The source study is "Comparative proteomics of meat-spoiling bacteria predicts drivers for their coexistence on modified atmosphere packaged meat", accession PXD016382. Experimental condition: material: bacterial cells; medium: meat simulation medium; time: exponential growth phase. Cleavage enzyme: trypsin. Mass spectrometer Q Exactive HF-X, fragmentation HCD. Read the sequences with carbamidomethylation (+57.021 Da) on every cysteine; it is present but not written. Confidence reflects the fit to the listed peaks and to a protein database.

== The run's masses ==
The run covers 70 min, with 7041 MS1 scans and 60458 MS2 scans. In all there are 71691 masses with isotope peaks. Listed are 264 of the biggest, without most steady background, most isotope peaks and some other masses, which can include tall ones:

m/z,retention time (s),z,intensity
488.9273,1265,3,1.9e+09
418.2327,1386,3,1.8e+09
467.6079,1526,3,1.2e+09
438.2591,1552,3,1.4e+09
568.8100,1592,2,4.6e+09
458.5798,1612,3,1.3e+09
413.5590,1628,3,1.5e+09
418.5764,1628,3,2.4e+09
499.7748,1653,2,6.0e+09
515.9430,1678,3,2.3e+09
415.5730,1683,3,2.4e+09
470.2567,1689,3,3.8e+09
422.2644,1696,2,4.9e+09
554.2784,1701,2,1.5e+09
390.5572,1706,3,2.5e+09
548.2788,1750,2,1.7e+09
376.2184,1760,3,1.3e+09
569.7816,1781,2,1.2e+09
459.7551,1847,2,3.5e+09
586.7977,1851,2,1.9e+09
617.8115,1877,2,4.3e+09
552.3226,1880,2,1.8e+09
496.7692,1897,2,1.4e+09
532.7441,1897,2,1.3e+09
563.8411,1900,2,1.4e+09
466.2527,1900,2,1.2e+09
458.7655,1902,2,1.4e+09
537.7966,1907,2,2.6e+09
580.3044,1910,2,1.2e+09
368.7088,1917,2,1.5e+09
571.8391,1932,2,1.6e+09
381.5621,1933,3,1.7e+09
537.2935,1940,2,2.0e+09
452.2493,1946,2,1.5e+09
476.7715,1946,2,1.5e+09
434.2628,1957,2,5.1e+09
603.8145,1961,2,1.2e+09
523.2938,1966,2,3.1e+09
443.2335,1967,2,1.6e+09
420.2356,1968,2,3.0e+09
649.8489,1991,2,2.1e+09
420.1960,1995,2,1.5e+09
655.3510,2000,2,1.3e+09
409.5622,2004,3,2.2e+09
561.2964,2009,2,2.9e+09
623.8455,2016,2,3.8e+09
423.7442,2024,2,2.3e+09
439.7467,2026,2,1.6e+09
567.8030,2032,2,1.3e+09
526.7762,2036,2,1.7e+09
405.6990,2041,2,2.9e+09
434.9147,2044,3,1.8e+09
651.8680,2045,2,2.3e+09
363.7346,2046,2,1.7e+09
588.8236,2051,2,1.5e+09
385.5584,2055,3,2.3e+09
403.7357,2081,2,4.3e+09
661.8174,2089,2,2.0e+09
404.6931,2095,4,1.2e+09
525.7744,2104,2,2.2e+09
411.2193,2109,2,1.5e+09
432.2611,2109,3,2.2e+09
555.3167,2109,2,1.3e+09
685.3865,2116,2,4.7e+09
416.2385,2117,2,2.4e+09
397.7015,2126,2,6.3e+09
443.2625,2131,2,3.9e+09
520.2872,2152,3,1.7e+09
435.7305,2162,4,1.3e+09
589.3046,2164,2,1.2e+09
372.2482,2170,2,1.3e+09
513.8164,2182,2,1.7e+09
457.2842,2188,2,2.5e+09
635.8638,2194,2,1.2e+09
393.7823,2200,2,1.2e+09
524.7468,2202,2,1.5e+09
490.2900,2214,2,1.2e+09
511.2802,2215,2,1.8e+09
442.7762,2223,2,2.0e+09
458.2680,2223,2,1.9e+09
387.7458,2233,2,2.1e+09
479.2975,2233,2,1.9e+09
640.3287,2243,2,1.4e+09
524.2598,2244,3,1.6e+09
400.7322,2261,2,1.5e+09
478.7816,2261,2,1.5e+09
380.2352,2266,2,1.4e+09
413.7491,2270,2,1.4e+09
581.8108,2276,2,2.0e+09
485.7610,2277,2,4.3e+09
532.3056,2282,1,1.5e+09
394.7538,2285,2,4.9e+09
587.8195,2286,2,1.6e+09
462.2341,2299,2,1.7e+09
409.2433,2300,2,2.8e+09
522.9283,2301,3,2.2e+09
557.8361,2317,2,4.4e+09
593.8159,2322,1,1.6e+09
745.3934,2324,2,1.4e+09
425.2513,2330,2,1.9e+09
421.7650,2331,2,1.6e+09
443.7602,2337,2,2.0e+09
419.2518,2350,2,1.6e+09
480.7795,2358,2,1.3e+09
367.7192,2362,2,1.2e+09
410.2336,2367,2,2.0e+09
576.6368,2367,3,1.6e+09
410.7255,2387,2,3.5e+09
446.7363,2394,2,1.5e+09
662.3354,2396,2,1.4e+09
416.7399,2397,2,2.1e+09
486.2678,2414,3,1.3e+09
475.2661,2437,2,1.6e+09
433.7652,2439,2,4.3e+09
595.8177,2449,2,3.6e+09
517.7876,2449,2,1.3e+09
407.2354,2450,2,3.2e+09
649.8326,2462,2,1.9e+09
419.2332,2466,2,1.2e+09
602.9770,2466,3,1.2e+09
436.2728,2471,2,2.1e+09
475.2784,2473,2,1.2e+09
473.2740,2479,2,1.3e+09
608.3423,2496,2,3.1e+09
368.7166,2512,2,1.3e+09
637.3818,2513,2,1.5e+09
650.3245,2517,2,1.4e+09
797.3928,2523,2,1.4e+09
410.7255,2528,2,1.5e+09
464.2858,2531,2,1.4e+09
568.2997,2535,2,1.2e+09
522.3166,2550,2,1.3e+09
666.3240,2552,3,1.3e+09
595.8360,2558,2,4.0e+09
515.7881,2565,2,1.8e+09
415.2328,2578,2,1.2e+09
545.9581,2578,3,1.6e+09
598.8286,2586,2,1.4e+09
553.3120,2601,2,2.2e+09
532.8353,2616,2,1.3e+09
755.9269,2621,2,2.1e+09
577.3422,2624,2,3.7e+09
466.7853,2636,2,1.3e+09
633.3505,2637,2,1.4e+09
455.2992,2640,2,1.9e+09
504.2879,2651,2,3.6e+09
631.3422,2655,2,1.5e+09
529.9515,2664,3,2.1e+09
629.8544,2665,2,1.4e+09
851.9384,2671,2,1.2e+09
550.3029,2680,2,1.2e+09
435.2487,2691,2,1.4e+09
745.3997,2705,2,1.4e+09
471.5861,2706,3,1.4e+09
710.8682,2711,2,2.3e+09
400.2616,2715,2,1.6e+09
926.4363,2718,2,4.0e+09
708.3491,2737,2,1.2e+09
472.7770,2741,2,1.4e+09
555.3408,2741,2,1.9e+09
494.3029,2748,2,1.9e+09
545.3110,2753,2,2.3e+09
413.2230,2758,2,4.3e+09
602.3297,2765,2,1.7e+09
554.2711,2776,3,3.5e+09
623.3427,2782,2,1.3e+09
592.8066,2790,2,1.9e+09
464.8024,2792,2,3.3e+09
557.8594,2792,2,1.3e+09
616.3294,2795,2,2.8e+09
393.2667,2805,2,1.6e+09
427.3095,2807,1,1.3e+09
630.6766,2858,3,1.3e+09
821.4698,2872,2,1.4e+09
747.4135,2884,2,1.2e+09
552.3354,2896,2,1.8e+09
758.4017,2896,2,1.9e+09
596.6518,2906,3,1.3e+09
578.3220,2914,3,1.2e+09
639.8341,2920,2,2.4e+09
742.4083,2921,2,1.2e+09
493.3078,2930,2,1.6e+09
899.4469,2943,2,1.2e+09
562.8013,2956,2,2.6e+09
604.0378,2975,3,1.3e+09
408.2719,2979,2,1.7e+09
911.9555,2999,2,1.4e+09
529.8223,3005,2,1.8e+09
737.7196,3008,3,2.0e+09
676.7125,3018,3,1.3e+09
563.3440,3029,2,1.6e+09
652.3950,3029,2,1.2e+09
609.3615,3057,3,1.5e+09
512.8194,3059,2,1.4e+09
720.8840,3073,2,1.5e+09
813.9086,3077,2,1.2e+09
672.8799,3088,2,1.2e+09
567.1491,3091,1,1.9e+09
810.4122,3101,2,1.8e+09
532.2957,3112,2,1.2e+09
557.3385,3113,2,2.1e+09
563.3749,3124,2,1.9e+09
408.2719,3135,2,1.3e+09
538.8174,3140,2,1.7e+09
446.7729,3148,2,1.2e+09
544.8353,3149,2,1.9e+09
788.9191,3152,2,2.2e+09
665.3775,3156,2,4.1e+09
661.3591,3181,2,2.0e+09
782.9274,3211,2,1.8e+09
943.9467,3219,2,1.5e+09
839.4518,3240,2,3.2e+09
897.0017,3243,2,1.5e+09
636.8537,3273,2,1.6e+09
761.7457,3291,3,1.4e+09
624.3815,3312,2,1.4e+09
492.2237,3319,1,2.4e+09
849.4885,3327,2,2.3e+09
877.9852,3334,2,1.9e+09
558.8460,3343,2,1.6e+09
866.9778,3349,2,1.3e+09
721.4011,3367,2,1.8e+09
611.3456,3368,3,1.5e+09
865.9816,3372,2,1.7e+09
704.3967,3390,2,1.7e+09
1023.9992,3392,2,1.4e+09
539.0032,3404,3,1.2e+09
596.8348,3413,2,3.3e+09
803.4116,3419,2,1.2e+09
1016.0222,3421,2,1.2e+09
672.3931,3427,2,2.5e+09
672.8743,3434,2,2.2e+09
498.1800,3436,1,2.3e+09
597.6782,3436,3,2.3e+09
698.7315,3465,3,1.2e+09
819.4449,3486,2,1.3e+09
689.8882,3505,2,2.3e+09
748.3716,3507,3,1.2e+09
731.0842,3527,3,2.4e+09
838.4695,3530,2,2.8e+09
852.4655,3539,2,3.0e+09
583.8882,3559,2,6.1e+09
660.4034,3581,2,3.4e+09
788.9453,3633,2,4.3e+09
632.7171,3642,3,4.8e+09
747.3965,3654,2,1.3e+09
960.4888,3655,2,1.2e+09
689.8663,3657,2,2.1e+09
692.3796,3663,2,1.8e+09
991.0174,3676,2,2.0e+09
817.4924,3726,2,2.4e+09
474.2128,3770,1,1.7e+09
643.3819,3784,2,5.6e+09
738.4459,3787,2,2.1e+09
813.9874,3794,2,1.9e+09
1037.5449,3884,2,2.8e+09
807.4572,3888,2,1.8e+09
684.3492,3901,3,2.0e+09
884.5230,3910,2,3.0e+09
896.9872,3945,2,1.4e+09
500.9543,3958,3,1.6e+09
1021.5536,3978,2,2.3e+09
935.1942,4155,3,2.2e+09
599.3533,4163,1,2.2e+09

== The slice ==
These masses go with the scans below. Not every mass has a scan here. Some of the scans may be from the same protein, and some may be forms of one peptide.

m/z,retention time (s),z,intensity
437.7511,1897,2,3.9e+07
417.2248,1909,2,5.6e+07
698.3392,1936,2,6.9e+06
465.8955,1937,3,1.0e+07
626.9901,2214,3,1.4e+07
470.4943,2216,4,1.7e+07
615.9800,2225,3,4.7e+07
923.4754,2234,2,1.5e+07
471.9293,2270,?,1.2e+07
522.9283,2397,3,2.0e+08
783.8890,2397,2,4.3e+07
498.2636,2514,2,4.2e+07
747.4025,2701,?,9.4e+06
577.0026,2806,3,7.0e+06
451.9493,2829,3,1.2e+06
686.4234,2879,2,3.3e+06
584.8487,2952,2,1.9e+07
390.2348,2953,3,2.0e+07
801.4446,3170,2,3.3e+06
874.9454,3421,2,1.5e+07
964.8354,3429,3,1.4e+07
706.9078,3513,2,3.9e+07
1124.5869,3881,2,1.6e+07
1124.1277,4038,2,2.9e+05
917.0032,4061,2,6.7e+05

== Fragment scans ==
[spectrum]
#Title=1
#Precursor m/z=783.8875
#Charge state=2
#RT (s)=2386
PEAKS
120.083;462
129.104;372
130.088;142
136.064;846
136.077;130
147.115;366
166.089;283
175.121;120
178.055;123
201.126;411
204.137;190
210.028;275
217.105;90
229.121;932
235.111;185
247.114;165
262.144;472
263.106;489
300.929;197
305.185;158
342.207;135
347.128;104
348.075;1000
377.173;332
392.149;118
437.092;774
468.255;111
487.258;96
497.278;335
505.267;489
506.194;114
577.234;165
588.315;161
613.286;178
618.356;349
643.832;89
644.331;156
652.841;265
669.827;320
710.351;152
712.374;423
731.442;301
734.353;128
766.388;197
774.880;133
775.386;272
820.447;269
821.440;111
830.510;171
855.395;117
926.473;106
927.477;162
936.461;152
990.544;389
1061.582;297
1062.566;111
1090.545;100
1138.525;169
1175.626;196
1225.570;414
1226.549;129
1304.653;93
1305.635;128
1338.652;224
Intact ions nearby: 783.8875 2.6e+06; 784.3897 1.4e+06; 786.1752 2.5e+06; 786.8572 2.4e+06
What it could be:
  FDENACVIIKDDK	99%
Peaks accounted for:
y(1)	147.115
y(2)	262.144
y(3)	377.173
y(4)	505.267
y(5)	618.356
y(6)	731.442
y(7)	830.510
y(8)	990.544
y(9)	1061.582
y(10)	1175.626
y(10)(2+)	588.315
y(11)	1304.653
y(11)(2+)	652.841
y(12)(2+)	710.351
b(2)	263.106
b(3)	392.149
b(4)	506.194
b(5)	577.234
b(11)	1305.635
y(1)-H2O	129.104
y(1)-NH3	130.088
y(4)-H2O	487.258
y(11)-H2O(2+)	643.832
y(11)-NH3(2+)	644.331
a(2)	235.111
prec-H2O(2+)	774.880
prec-NH3(2+)	775.386
immonium F	120.083

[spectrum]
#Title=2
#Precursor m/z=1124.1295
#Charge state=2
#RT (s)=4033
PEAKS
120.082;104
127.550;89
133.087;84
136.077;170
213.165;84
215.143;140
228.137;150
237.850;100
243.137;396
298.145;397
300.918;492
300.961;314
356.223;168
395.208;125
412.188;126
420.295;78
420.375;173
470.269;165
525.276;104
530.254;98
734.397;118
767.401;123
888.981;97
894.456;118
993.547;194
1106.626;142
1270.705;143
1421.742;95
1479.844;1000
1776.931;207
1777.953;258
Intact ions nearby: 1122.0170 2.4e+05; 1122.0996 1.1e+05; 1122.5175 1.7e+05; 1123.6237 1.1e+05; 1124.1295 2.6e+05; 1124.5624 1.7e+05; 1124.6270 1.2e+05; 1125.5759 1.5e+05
What it could be:
  IELNPAEPIYIVTEVGIGYR at M+1	90%
Peaks accounted for:
y(3)	395.208
y(8)	894.456
y(9)	993.547
y(10)	1106.626
y(13)	1479.844
y(16)	1776.931
y(16)(2+)	888.981
b(2)	243.137
b(3)	356.223
b(4)	470.269
b(7)	767.401
a(2)	215.143
internal LN	228.137
internal PAE	298.145
internal NPAE	412.188
immonium Y	136.077

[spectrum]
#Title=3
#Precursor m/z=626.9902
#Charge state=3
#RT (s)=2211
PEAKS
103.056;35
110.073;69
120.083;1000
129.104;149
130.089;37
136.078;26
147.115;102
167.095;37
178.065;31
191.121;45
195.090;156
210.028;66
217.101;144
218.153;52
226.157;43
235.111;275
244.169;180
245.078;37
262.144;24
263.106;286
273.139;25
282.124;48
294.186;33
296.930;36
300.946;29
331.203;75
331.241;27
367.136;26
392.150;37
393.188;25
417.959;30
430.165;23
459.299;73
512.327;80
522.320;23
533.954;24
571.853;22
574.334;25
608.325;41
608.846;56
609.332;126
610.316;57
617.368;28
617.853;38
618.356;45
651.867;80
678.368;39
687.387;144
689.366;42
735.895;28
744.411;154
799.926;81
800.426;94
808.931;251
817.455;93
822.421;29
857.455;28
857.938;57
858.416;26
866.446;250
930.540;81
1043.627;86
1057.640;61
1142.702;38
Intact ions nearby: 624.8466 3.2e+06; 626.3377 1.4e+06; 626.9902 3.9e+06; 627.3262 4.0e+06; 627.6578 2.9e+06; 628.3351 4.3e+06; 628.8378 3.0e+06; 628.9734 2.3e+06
Compared with scan 1, the neutral mass is about 312.19 Da heavier. Shared peaks include scan 1's b(2), b(3) and y(1). Shifted by that mass: scan 1's y(2) to 574.334 (y(5) here), y(4) to 817.455 (y(7) here), y(5) to 930.540 (y(8) here), y(6) to 1043.627 (y(9) here), y(7) to 1142.702 (y(10) here).
What it could be:
  FDENACVIIKDDKSPK	99%
Peaks accounted for:
y(1)	147.115
y(2)	244.169
y(3)	331.203
y(4)	459.299
y(5)	574.334
y(7)	817.455
y(8)	930.540
y(9)	1043.627
y(9)(2+)	522.320
y(10)	1142.702
y(10)(2+)	571.853
y(11)(2+)	651.867
y(12)(2+)	687.387
y(13)(2+)	744.411
y(14)(2+)	808.931
y(15)(2+)	866.446
b(2)	263.106
b(3)	392.150
y(1)-H2O	129.104
y(1)-NH3	130.089
y(2)-H2O	226.157
y(7)-NH3	800.426
y(13)-NH3(2+)	735.895
y(14)-H2O(2+)	799.926
b(15)-NH3(2+)	858.416
a(2)	235.111
internal DENA	430.165
immonium F	120.083

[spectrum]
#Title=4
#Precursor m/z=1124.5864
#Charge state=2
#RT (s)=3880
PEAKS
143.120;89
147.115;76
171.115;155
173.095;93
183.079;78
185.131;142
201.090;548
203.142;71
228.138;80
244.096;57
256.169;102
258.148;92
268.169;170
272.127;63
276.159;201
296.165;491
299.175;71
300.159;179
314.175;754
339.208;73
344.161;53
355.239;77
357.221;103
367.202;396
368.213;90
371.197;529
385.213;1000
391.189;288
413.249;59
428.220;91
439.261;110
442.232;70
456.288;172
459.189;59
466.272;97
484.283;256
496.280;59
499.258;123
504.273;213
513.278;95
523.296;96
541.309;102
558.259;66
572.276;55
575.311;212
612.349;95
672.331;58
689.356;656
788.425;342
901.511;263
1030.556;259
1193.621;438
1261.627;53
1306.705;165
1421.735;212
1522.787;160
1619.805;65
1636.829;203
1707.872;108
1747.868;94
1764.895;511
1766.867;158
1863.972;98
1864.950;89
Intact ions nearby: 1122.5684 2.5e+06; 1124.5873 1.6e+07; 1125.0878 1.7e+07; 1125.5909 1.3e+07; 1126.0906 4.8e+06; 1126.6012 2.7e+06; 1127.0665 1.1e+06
What it could be:
  EAIAVGANTDIYELVNALDEK	99%
Peaks accounted for:
y(1)	147.115
y(2)	276.159
y(3)	391.189
y(4)	504.273
y(5)	575.311
y(6)	689.356
y(7)	788.425
y(8)	901.511
y(9)	1030.556
y(10)	1193.621
y(11)	1306.705
y(12)	1421.735
y(13)	1522.787
y(14)	1636.829
y(15)	1707.872
y(16)	1764.895
y(17)	1863.972
b(2)	201.090
b(3)	314.175
b(4)	385.213
b(5)	484.283
b(6)	541.309
b(7)	612.349
y(2)-H2O	258.148
y(6)-NH3	672.331
y(14)-NH3	1619.805
y(16)-NH3	1747.868
b(2)-H2O	183.079
b(3)-H2O	296.165
b(4)-H2O	367.202
b(5)-H2O	466.272
b(6)-H2O	523.296
a(2)	173.095
a(4)	357.221
a(5)	456.288
internal AV-CO	143.120
internal AV	171.115
internal AI	185.131
internal AVG	228.138
internal AIA	256.169
internal NAL	299.175
internal ALD	300.159
internal GANT	344.161
internal AIAV	355.239

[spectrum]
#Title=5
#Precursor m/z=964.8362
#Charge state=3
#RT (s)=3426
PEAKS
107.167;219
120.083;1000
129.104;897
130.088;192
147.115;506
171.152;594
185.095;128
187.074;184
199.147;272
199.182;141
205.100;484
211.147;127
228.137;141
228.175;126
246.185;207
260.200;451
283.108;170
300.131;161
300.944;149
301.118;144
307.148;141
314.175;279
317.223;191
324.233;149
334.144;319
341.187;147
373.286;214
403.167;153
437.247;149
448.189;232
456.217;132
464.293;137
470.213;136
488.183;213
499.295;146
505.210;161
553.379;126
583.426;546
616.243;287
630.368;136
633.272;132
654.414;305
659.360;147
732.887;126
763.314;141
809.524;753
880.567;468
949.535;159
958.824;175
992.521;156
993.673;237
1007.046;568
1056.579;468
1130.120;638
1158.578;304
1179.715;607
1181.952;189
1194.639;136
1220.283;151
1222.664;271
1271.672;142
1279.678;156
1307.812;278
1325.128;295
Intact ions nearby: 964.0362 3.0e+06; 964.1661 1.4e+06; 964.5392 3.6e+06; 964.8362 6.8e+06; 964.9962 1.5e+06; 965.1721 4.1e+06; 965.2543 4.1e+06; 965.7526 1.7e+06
What it could be:
  FGENGQFVDDDNFVKGEIAPEPLIIK at M+1	99%
Peaks accounted for:
y(1)	147.115
y(2)	260.200
y(3)	373.286
y(5)	583.426
y(7)	809.524
y(8)	880.567
y(11)	1179.715
y(12)	1307.812
y(12)(2+)	654.414
y(17)(2+)	949.535
y(18)(2+)	1007.046
y(19)(2+)	1056.579
y(20)(2+)	1130.120
y(22)(2+)	1222.664
y(23)(2+)	1279.678
b(2)	205.100
b(3)	334.144
b(4)	448.189
b(5)	505.210
b(6)	633.272
y(1)-H2O	129.104
y(1)-NH3	130.088
b(5)-NH3	488.183
b(6)-NH3	616.243
b(7)-NH3	763.314
prec-NH3(3+)	958.824
internal GE	187.074
internal PL	211.147
internal VK	228.175
internal GEN-H2O	283.108
internal GEN	301.118
internal EIA	314.175
internal PLI	324.233
internal PEPL	437.247
immonium F	120.083

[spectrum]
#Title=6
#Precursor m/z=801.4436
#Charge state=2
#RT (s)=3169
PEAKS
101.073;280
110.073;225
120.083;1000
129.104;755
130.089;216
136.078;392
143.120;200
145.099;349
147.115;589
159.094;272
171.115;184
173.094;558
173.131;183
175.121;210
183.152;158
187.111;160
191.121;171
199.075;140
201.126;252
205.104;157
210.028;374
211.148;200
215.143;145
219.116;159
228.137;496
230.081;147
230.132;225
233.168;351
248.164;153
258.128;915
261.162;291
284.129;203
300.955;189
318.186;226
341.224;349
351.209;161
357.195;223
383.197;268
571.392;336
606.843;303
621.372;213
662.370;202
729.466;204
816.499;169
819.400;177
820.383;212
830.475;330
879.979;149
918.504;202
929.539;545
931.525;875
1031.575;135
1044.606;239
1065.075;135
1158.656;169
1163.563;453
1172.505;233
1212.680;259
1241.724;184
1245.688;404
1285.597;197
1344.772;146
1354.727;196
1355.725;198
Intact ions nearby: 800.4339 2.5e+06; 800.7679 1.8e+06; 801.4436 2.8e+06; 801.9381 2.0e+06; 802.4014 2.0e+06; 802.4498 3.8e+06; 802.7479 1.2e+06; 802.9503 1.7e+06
What it could be:
  WAVSNIN(+0.98)SGTPLLTK	99%
Peaks accounted for:
y(1)	147.115
y(2)	248.164
y(5)	571.392
y(7)	729.466
y(8)	816.499
y(9)	931.525
y(10)	1044.606
y(11)	1158.656
y(12)	1245.688
b(2)	258.128
b(3)	357.195
b(13)	1354.727
y(1)-H2O	129.104
y(1)-NH3	130.089
a(2)	230.132
immonium W	159.094
b(13) iso1	1355.725

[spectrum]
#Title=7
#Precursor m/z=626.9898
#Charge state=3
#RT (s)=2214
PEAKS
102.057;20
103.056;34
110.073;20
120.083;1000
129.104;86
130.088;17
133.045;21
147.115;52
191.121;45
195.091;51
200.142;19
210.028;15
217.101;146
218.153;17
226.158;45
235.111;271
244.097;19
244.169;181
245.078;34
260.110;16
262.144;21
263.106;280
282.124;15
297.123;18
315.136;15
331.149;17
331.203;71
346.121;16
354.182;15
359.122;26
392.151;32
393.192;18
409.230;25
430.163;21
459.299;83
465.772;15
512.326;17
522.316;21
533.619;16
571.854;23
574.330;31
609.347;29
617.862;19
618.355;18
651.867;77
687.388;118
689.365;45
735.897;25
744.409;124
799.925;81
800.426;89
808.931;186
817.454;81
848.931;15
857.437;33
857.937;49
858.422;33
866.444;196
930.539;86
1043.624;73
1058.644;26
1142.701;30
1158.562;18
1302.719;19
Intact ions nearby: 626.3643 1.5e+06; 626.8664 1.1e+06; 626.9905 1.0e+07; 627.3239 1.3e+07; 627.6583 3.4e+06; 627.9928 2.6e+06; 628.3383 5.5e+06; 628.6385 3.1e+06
The same precursor as scan 3 and at about the same time. Shared peaks include that scan's y(9)(2+), y(10), y(10)(2+), y(11)(2+), y(12)(2+), y(13)(2+), y(14)(2+) and y(15)(2+).
What it could be:
  FDENACVIIKDDKSPK	99%
Peaks accounted for:
y(1)	147.115
y(2)	244.169
y(3)	331.203
y(4)	459.299
y(5)	574.330
y(7)	817.454
y(7)(2+)	409.230
y(8)	930.539
y(8)(2+)	465.772
y(9)	1043.624
y(9)(2+)	522.316
y(10)	1142.701
y(10)(2+)	571.854
y(11)	1302.719
y(11)(2+)	651.867
y(12)(2+)	687.388
y(13)(2+)	744.409
y(14)(2+)	808.931
y(15)(2+)	866.444
b(2)	263.106
b(3)	392.151
y(1)-H2O	129.104
y(1)-NH3	130.088
y(2)-H2O	226.158
y(7)-NH3	800.426
y(13)-NH3(2+)	735.897
y(14)-H2O(2+)	799.925
y(15)-H2O(2+)	857.437
a(2)	235.111
internal EN	244.097
internal DE	245.078
internal CV	260.110
internal ENA-H2O	297.123
internal ENA	315.136
internal ACV	331.149
internal NAC	346.121
internal DENA	430.163
immonium E	102.057
immonium F	120.083
immonium C(cam)	133.045
y(15)-H2O(2+) iso1	857.937

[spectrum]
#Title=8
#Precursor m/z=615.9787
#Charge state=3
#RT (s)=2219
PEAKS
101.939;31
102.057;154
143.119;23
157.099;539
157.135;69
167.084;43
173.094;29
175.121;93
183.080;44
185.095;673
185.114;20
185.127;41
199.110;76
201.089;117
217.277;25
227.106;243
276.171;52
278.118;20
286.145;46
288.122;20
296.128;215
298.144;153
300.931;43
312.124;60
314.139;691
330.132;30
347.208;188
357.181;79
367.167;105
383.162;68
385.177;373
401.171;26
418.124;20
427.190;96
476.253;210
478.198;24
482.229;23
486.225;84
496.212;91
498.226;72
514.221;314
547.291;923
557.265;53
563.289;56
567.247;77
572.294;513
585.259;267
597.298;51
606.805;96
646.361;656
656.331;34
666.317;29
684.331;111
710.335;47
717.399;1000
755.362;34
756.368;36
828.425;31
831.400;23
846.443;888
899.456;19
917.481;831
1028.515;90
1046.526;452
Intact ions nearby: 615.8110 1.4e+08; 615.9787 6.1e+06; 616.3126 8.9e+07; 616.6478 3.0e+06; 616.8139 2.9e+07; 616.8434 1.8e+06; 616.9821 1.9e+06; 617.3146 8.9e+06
What it could be:
  AILEGNEYTVHNAETGK	60%
Peaks accounted for:
y(7)	756.368
y(13)(2+)	710.335
y(15)(2+)	831.400
b(2)	185.127
a(2)	157.135

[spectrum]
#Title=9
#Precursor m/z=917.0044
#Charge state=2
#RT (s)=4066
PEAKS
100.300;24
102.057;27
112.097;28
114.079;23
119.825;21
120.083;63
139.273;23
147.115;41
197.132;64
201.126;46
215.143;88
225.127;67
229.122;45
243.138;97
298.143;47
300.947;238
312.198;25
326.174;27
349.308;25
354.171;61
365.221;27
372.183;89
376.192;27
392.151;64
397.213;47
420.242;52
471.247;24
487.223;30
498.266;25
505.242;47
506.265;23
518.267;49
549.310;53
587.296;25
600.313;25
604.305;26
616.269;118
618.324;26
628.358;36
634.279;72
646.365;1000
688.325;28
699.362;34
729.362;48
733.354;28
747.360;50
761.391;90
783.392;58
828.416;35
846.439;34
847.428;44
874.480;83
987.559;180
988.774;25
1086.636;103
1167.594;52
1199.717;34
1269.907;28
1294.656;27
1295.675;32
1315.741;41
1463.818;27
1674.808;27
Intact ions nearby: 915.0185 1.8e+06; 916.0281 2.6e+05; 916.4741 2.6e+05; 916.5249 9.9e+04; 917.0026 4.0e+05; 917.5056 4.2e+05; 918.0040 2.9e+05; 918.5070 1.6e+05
What it could be:
  ELEFDLVILDPPSFAK	99%
Peaks accounted for:
y(1)	147.115
y(3)	365.221
y(5)	549.310
y(6)	646.365
y(7)	761.391
y(8)	874.480
y(9)	987.559
y(10)	1086.636
y(11)	1199.717
b(2)	243.138
b(3)	372.183
b(5)	634.279
b(6)	747.360
b(7)	846.439
y(2)-NH3	201.126
y(6)-H2O	628.358
b(2)-H2O	225.127
b(3)-H2O	354.171
b(5)-H2O	616.269
b(6)-H2O	729.362
b(7)-H2O	828.416
a(1)	102.057
a(2)	215.143
internal DL	229.122
internal LDP	326.174
internal FDL	376.192
internal EFD	392.151
immonium F	120.083

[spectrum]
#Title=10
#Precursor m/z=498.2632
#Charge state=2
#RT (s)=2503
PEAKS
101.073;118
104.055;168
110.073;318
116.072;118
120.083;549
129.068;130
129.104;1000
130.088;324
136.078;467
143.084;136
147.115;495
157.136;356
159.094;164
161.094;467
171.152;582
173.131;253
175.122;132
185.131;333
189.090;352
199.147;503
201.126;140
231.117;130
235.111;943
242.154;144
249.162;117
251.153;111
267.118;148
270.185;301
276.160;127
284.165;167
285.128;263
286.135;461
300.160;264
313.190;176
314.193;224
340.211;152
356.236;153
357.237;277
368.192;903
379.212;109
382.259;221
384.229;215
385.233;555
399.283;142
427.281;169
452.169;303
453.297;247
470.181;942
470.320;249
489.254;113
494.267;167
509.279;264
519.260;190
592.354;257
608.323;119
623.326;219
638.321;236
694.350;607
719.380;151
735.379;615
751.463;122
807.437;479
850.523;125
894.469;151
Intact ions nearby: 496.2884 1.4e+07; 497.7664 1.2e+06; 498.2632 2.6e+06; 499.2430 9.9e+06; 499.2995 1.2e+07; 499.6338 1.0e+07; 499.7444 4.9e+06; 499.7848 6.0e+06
What it could be:
  TSLAEFAEK	99%
Peaks accounted for:
y(1)	147.115
y(2)	276.160
y(4)	494.267
y(6)	694.350
y(7)	807.437
y(8)	894.469
b(2)	189.090
y(1)-H2O	129.104
y(1)-NH3	130.088
b(3)-H2O	284.165
a(2)	161.094
prec-H2O(2+)	489.254
immonium F	120.083

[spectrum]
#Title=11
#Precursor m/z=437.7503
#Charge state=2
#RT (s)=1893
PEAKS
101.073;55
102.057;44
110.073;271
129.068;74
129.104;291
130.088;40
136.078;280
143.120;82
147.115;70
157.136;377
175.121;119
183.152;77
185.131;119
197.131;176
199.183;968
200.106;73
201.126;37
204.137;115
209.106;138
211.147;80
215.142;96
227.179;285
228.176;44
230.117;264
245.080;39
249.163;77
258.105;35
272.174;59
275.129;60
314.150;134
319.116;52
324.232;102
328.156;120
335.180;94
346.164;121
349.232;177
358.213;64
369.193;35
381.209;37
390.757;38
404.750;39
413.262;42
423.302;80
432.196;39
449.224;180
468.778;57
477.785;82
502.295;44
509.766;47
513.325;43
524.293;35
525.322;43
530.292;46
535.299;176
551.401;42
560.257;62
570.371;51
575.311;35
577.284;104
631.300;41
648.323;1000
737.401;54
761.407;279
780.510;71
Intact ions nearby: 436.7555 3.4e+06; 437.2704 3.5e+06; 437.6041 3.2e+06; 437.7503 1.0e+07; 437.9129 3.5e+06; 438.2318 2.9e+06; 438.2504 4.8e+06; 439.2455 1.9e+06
What it could be:
  LLAQNMGK	99%
Peaks accounted for:
y(1)	147.115
y(2)	204.137
y(3)	335.180
y(4)	449.224
y(5)	577.284
y(6)	648.323
y(7)	761.407
y(7)(2+)	381.209
b(2)	227.179
y(1)-H2O	129.104
y(1)-NH3	130.088
y(4)-NH3	432.196
y(5)-NH3	560.257
y(6)-NH3	631.300
a(2)	199.183
internal LA-CO	157.136
internal LA	185.131
internal AQ	200.106
internal AQN	314.150
immonium Q	101.073

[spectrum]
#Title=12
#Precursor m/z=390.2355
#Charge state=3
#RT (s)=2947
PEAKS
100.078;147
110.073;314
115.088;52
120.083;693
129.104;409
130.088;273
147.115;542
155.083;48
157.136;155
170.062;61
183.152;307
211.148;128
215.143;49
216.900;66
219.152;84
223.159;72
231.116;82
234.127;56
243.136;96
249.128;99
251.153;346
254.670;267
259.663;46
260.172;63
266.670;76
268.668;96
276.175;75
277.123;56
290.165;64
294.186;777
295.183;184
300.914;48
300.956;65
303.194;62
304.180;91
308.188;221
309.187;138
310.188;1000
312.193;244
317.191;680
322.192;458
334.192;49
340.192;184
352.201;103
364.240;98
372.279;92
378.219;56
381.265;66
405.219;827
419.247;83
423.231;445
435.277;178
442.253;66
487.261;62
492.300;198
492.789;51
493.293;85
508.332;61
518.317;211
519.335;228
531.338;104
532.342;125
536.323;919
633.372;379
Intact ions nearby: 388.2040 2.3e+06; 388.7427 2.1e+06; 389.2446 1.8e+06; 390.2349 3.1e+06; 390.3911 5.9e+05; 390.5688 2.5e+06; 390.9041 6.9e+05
What it could be:
  ALHLTPIEFK	99%
Peaks accounted for:
y(1)	147.115
y(2)	294.186
y(3)	423.231
y(8)(2+)	492.789
b(3)	322.192
b(4)	435.277
b(5)	536.323
b(5)(2+)	268.668
b(6)	633.372
b(6)(2+)	317.191
y(1)-H2O	129.104
y(1)-NH3	130.088
y(2)-H2O	276.175
y(3)-H2O	405.219
b(3)-H2O	304.180
b(5)-H2O	518.317
b(5)-H2O(2+)	259.663
b(6)-H2O(2+)	308.188
a(2)	157.136
a(5)	508.332
internal PI-CO	183.152
internal PI	211.148
internal LT	215.143
internal LH-CO	223.159
internal IE	243.136
internal EF-CO	249.128
internal LH	251.153
internal EF	277.123
internal HLT-H2O	334.192
internal PIE	340.192
internal HLT	352.201
internal LHL	364.240
internal PIEF	487.261
immonium H	110.073
immonium F	120.083

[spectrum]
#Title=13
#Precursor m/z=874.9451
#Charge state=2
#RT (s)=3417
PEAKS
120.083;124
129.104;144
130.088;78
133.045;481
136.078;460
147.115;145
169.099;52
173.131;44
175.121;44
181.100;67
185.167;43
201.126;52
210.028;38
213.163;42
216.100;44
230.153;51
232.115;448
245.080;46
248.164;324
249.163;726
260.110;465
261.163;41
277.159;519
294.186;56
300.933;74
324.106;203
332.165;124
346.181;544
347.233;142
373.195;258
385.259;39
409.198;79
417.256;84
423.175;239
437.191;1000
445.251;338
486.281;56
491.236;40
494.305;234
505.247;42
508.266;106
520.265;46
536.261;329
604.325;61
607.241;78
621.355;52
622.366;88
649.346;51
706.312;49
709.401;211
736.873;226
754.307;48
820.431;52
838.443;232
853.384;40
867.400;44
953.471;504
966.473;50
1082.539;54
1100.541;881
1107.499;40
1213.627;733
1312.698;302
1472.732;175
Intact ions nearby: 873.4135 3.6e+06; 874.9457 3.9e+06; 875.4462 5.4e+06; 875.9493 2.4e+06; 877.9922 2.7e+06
What it could be:
  IYCVLFDESQFVTK	99%
Peaks accounted for:
y(1)	147.115
y(2)	248.164
y(3)	347.233
y(4)	494.305
y(5)	622.366
y(6)	709.401
y(7)	838.443
y(8)	953.471
y(9)	1100.541
y(10)	1213.627
y(11)	1312.698
y(12)	1472.732
y(12)(2+)	736.873
b(2)	277.159
b(3)	437.191
b(4)	536.261
b(5)	649.346
y(1)-H2O	129.104
y(1)-NH3	130.088
y(2)-H2O	230.153
y(7)-H2O	820.431
y(9)-H2O	1082.539
a(2)	249.163
a(3)	409.198
a(4)	508.266
a(5)	621.355
internal VT-CO	173.131
internal VL-CO	185.167
internal VT	201.126
internal VL	213.163
internal SQ	216.100
internal CV-CO	232.115
internal DE	245.080
internal CV	260.110
internal LF	261.163
internal YC	324.106
internal CVL	373.195
internal YCV	423.175
internal CVLF	520.265
immonium F	120.083
immonium C(cam)	133.045
immonium Y	136.078

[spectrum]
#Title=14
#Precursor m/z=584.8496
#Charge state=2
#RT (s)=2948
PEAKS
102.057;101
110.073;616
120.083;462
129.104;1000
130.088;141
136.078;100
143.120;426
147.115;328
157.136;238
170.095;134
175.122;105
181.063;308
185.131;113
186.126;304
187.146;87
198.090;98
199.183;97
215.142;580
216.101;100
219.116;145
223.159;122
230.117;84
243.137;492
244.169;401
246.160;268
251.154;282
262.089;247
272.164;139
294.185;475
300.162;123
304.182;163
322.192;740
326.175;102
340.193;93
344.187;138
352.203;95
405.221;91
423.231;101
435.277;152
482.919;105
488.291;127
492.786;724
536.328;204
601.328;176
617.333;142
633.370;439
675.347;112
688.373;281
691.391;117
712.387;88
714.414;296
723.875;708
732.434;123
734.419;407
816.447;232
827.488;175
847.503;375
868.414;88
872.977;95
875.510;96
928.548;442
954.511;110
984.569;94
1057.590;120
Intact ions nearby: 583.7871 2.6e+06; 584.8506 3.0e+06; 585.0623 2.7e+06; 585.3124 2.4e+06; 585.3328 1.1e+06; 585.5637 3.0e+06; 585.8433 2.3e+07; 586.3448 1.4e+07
The same neutral mass as scan 12, at another charge and at about the same time. Recurring here: scan 12's b(3), b(4), b(5), y(1), y(2), y(3) and y(8)(2+).
What it could be:
  ALHLTPIEFK	99%
Peaks accounted for:
y(1)	147.115
y(2)	294.185
y(3)	423.231
y(6)	734.419
y(7)	847.503
y(8)	984.569
y(8)(2+)	492.786
b(2)	185.131
b(3)	322.192
b(4)	435.277
b(5)	536.328
b(8)	875.510
y(1)-H2O	129.104
y(1)-NH3	130.088
y(3)-H2O	405.221
b(3)-H2O	304.182
a(2)	157.136
internal PIE	340.193
internal HLT	352.203
immonium E	102.057
immonium H	110.073
immonium F	120.083
Likely also present: IETLIEEVPK (2+, m/z 585.84): b(2) 243.137, y(2) 244.169, b(3) 344.187, y(5) 601.328, y(6) 714.414, y(8) 928.548, y(9) 1057.590

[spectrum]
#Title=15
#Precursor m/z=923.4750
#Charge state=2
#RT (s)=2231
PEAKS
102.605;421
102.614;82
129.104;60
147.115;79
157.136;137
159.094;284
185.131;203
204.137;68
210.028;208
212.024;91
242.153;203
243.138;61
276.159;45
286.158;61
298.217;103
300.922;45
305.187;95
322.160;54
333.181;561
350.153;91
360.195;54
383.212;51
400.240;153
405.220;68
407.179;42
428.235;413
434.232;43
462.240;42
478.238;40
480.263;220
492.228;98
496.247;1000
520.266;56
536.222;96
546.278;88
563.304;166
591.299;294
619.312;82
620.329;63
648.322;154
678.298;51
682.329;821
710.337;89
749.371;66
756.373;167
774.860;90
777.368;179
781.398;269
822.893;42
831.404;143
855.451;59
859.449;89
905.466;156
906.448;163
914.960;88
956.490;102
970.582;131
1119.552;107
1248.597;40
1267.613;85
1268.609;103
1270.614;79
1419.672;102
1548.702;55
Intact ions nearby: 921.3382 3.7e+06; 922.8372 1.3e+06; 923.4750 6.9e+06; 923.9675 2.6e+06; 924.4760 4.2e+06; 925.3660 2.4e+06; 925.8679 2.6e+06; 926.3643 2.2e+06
What it could be:
  AILEGNEYTVHNAETGK	90%
Peaks accounted for:
y(1)	147.115
y(2)	204.137
y(3)	305.187
y(4)	434.232
y(6)	619.312
y(7)	756.373
y(8)	855.451
y(9)	956.490
y(10)	1119.552
y(11)	1248.597
y(13)	1419.672
y(13)(2+)	710.337
y(14)	1548.702
y(14)(2+)	774.860
y(15)(2+)	831.404
b(2)	185.131
b(3)	298.217
y(1)-H2O	129.104
y(15)-NH3(2+)	822.893
a(2)	157.136
prec-NH3(2+)	914.960

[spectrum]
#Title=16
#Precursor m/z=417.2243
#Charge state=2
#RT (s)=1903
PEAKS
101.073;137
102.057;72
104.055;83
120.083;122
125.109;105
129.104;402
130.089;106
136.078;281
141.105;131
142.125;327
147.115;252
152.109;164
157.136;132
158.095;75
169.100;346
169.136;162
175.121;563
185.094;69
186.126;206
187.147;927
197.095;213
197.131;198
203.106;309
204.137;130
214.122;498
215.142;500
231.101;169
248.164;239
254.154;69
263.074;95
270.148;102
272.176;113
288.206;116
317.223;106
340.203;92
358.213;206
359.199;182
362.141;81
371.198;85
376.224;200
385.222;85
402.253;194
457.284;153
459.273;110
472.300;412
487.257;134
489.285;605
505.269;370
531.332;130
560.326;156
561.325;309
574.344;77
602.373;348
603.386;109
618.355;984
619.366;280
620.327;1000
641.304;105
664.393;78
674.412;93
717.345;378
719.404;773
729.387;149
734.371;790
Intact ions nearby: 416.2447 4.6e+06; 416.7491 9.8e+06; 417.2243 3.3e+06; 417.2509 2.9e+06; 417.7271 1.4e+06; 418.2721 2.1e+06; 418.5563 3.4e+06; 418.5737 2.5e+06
What it could be:
  VNMSNIR	99%
Peaks accounted for:
y(1)	175.121
y(2)	288.206
y(3)	402.253
y(4)	489.285
y(5)	620.327
y(6)	734.371
b(2)	214.122
y(1)-NH3	158.095
y(3)-NH3	385.222
y(6)-NH3	717.345
b(2)-NH3	197.095
a(2)	186.126
immonium M	104.055

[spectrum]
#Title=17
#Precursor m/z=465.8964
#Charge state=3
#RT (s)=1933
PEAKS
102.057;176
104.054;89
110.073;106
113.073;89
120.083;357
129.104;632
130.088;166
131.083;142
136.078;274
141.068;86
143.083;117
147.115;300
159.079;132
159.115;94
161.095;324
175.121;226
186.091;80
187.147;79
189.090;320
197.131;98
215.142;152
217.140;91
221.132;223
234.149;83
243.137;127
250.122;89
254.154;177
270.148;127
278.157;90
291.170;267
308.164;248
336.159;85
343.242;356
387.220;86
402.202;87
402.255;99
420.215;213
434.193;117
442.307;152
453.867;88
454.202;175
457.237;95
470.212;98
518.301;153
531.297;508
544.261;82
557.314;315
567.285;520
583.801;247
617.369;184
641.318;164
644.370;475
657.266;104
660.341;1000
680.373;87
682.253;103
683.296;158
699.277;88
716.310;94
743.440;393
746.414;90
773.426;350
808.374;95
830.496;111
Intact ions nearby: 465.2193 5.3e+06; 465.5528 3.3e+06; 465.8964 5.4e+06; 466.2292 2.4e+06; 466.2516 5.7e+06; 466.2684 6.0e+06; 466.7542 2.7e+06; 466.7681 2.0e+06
What it could be:
  NDSRNELFEGSK	99%
Peaks accounted for:
y(1)	147.115
y(2)	234.149
y(3)	291.170
y(4)	420.215
y(5)	567.285
y(6)	680.373
y(10)(2+)	583.801
y(11)(2+)	641.318
b(6)	716.310
y(1)-H2O	129.104
y(1)-NH3	130.088
y(4)-H2O	402.202
b(6)-NH3	699.277
immonium E	102.057
immonium F	120.083

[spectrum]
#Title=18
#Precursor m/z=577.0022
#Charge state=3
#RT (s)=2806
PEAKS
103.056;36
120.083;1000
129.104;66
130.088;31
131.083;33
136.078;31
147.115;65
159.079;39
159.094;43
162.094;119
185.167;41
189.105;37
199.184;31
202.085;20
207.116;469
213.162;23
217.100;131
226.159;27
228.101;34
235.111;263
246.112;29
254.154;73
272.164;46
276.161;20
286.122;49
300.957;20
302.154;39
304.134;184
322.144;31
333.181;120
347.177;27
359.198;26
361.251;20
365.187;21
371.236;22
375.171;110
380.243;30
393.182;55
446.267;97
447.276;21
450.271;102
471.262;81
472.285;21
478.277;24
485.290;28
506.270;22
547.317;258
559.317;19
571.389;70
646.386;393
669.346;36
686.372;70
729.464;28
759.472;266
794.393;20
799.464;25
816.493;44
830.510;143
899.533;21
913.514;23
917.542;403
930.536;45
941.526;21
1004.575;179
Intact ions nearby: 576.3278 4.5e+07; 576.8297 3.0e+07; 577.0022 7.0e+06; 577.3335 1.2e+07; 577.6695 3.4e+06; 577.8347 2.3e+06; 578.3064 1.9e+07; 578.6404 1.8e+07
Against scan 6, the neutral mass is about 127.11 Da heavier. Shared peaks include that scan's y(1), y(5), y(7) and y(8).
What it could be:
  KWAVSNINSGTPLLTK	90%
Peaks accounted for:
y(1)	147.115
y(3)	361.251
y(5)	571.389
y(7)	729.464
y(8)	816.493
y(9)	930.536
b(4)	485.290
b(6)	686.372
y(1)-H2O	129.104
y(1)-NH3	130.088
y(8)-NH3	799.464
y(9)-NH3	913.514
b(6)-NH3	669.346
immonium W	159.094
Likely also present: FSSAIVTLGEK (2+, m/z 576.33): b(2) 235.111, y(2) 276.161, b(3) 322.144, y(3) 333.181, b(4) 393.182, y(4) 446.267, b(5) 506.270, y(5) 547.317, y(6) 646.386, y(7) 759.472, y(8) 830.510, y(9) 917.542, y(10) 1004.575

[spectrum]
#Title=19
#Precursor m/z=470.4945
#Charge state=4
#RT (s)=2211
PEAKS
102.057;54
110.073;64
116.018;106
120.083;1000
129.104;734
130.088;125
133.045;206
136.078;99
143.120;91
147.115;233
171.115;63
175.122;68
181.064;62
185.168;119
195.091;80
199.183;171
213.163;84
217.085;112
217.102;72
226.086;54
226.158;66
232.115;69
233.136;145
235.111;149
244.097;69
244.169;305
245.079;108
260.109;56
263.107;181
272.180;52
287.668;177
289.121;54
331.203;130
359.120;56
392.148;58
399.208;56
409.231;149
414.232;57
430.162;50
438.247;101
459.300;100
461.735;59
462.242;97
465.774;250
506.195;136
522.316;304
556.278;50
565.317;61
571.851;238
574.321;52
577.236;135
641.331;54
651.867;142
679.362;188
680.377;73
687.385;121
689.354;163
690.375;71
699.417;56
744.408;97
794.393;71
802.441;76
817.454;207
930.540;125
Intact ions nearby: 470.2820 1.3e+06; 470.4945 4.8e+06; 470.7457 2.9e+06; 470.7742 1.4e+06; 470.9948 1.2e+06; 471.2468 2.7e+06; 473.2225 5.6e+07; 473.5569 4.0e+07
The same neutral mass as scan 3, in a different charge state and at about the same time. Recurring here: scan 3's y(4), y(7), y(8), y(9)(2+), y(10)(2+), y(11)(2+), y(12)(2+) and y(13)(2+).
What it could be:
  FDENACVIIKDDKSPK	99%
Peaks accounted for:
y(1)	147.115
y(2)	244.169
y(3)	331.203
y(4)	459.300
y(5)(2+)	287.668
y(6)	689.354
y(7)	817.454
y(7)(2+)	409.231
y(8)	930.540
y(8)(2+)	465.774
y(9)(2+)	522.316
y(10)(2+)	571.851
y(11)(2+)	651.867
y(12)(2+)	687.385
y(13)(2+)	744.408
b(2)	263.107
b(3)	392.148
b(4)	506.195
b(5)	577.236
y(1)-H2O	129.104
y(1)-NH3	130.088
y(2)-H2O	226.158
a(2)	235.111
internal VI-CO	185.168
internal VI	213.163
internal DE-CO	217.085
internal EN-H2O	226.086
internal CV-CO	232.115
internal EN	244.097
internal DE	245.079
internal CV	260.109
internal DENA	430.162
immonium E	102.057
immonium F	120.083
immonium C(cam)	133.045

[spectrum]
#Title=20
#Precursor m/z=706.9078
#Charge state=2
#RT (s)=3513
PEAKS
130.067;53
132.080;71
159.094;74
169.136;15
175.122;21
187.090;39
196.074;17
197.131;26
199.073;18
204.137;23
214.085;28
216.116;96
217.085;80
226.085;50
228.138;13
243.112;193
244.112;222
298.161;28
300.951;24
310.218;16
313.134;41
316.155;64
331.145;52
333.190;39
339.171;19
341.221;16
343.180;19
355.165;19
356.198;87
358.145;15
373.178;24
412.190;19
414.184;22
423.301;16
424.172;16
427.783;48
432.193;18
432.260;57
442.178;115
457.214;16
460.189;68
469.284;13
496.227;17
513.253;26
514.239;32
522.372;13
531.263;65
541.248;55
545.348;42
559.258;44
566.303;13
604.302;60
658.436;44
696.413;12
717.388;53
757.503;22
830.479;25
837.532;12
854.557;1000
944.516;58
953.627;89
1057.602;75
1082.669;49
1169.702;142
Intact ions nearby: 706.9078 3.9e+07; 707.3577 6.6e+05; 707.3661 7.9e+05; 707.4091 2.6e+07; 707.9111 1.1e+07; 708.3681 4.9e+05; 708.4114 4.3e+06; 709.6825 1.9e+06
What it could be:
  GWSEVPVLIVSAR	99%
Peaks accounted for:
y(1)	175.122
y(3)	333.190
y(4)	432.260
y(5)	545.348
y(6)	658.436
y(7)	757.503
y(8)	854.557
y(8)(2+)	427.783
y(9)	953.627
y(10)	1082.669
y(11)	1169.702
b(2)	244.112
b(3)	331.145
b(4)	460.189
b(5)	559.258
y(8)-NH3	837.532
b(3)-H2O	313.134
b(4)-H2O	442.178
b(5)-H2O	541.248
a(2)	216.116
a(4)	432.193
a(5)	531.263
internal VP-CO	169.136
internal VP	197.131
internal SE-H2O	199.073
internal SE	217.085
internal PVL	310.218
internal SEV	316.155
internal PVLI	423.301
internal PVLIV	522.372
immonium W	159.094
Likely also present: NQILNIIGDVEGK (2+, m/z 706.90): y(2) 204.137, b(2) 243.112, b(3) 356.198, b(4) 469.284, y(6) 604.302, b(6) 696.413, y(7) 717.388, y(9) 944.516, y(10) 1057.602

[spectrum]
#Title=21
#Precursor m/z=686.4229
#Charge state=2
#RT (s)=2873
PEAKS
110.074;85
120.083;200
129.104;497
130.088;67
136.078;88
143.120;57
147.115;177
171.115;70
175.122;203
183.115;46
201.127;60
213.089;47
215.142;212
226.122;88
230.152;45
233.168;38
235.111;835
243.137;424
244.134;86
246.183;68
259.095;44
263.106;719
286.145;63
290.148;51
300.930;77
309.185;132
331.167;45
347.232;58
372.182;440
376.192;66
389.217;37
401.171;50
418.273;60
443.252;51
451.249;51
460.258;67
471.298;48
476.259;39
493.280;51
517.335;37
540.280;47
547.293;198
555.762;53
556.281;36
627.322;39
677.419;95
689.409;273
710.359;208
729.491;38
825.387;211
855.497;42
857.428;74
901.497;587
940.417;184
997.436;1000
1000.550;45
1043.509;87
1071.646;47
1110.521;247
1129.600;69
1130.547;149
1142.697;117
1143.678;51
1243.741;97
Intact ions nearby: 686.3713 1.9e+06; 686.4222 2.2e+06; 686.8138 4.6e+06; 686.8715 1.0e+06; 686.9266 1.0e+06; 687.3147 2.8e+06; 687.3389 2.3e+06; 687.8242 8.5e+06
What it could be:
  KTAGIGDIVVATVK	90%
Peaks accounted for:
y(1)	147.115
y(2)	246.183
y(3)	347.232
y(4)	418.273
y(5)	517.335
y(7)	729.491
y(11)	1071.646
y(12)	1142.697
y(13)	1243.741
b(2)	230.152
b(5)	471.298
b(9)	855.497
y(1)-H2O	129.104
y(1)-NH3	130.088
prec-H2O(2+)	677.419
Likely also present: DFLGDDYSAVDR (2+, m/z 686.81): y(1) 175.122, b(2) 263.106, y(2) 290.148, b(3) 376.192, y(3) 389.217, y(4) 460.258, y(5) 547.293, y(7) 825.387, y(9) 997.436, y(10) 1110.521

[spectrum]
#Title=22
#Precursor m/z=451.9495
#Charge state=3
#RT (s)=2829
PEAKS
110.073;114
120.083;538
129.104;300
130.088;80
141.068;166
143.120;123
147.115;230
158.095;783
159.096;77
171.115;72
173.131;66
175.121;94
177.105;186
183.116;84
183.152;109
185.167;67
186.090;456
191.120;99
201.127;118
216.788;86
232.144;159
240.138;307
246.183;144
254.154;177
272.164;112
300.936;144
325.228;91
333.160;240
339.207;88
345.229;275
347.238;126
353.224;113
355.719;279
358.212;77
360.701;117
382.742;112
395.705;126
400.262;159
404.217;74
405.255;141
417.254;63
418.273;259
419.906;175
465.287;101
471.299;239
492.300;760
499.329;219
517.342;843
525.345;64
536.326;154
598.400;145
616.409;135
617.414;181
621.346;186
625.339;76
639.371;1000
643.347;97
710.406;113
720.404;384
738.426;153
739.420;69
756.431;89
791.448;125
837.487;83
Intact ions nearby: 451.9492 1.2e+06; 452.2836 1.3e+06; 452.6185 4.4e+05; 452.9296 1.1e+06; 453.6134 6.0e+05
Compared with scan 21, this peptide measures about 18.00 Da lighter. Shared peaks include scan 21's b(5), y(1), y(2), y(3), y(4) and y(5). Shifted by that mass: scan 21's b(9) to 837.487.
What it could be:
  KTAGIGD(-18.01)IVVATVK	65%
Peaks accounted for:
y(1)	147.115
y(2)	246.183
y(3)	347.238
y(4)	418.273
y(5)	517.342
y(6)	616.409
b(4)	358.212
b(5)	471.299
b(7)	625.339
b(8)	738.426
b(9)	837.487
y(1)-H2O	129.104
y(1)-NH3	130.088
y(4)-H2O	400.262
y(4)-NH3(2+)	201.127
y(5)-H2O	499.329
y(6)-H2O	598.400
b(8)-H2O	720.404
internal VAT-H2O	254.154
internal VAT	272.164

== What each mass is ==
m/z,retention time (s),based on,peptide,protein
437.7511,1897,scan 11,LLAQNMGK,kdpE
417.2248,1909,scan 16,VNMSNIR,kdpE
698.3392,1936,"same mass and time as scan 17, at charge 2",NDSRNELFEGSK,tdk
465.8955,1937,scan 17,NDSRNELFEGSK,tdk
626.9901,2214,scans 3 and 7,FDENACVIIKDDKSPK,rplNA
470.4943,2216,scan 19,FDENACVIIKDDKSPK,rplNA
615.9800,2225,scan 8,AILEGNEYTVHNAETGK (uncertain),"kdpE, if the peptide is right"
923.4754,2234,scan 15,AILEGNEYTVHNAETGK,kdpE
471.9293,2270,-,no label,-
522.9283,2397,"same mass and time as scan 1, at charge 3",FDENACVIIKDDK,rplNA
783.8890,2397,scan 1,FDENACVIIKDDK,rplNA
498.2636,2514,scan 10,TSLAEFAEK,Mga helix-turn-helix domain-containing protein (A0A1D2LGC1)
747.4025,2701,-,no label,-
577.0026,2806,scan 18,KWAVSNINSGTPLLTK,rlmI
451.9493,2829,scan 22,KTAGIGD(-18.01)IVVATVK (uncertain),"rplNA, if the peptide is right"
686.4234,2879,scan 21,KTAGIGDIVVATVK,rplNA
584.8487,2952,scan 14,ALHLTPIEFK,kdpE
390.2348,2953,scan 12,ALHLTPIEFK,kdpE
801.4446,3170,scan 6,WAVSNIN(+0.98)SGTPLLTK,rlmI
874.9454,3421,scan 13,IYCVLFDESQFVTK,tdk
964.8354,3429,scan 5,FGENGQFVDDDNFVKGEIAPEPLIIK at M+1,rlmI
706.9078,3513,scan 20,GWSEVPVLIVSAR,kdpE
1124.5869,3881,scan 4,EAIAVGANTDIYELVNALDEK,tdk
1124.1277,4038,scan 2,IELNPAEPIYIVTEVGIGYR at M+1,kdpE
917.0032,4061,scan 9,ELEFDLVILDPPSFAK,rlmI

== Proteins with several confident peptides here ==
- Scans 1, 3, 7, 19 and 21: 3 peptides of Large ribosomal subunit protein uL14 (rplNA, A0A1D2JVB3). These scans cover residues 31-44 and 79-94 of its 122 residues. Scan 22 may belong here too.
- Scans 2, 11, 12, 14, 15, 16 and 20: 6 peptides of DNA-binding response regulator in two-component regulatory system with KdpD (kdpE, A0A2X0QFK5). These scans cover residues 20-36, 70-82, 150-159, 163-170, 194-200 and 203-222 of its 228 residues. Scan 8 may belong here too.
- Scans 4, 13 and 17: 3 peptides of Thymidine kinase (tdk, A0A1D2LST0). These scans cover residues 58-92 and 116-127 of its 190 residues.
- Scans 5, 6, 9 and 18: 4 peptides of Class I SAM-dependent rRNA methyltransferase (rlmI, A0A1D2K448). These scans cover residues 6-21, 155-180 and 286-301 of its 392 residues.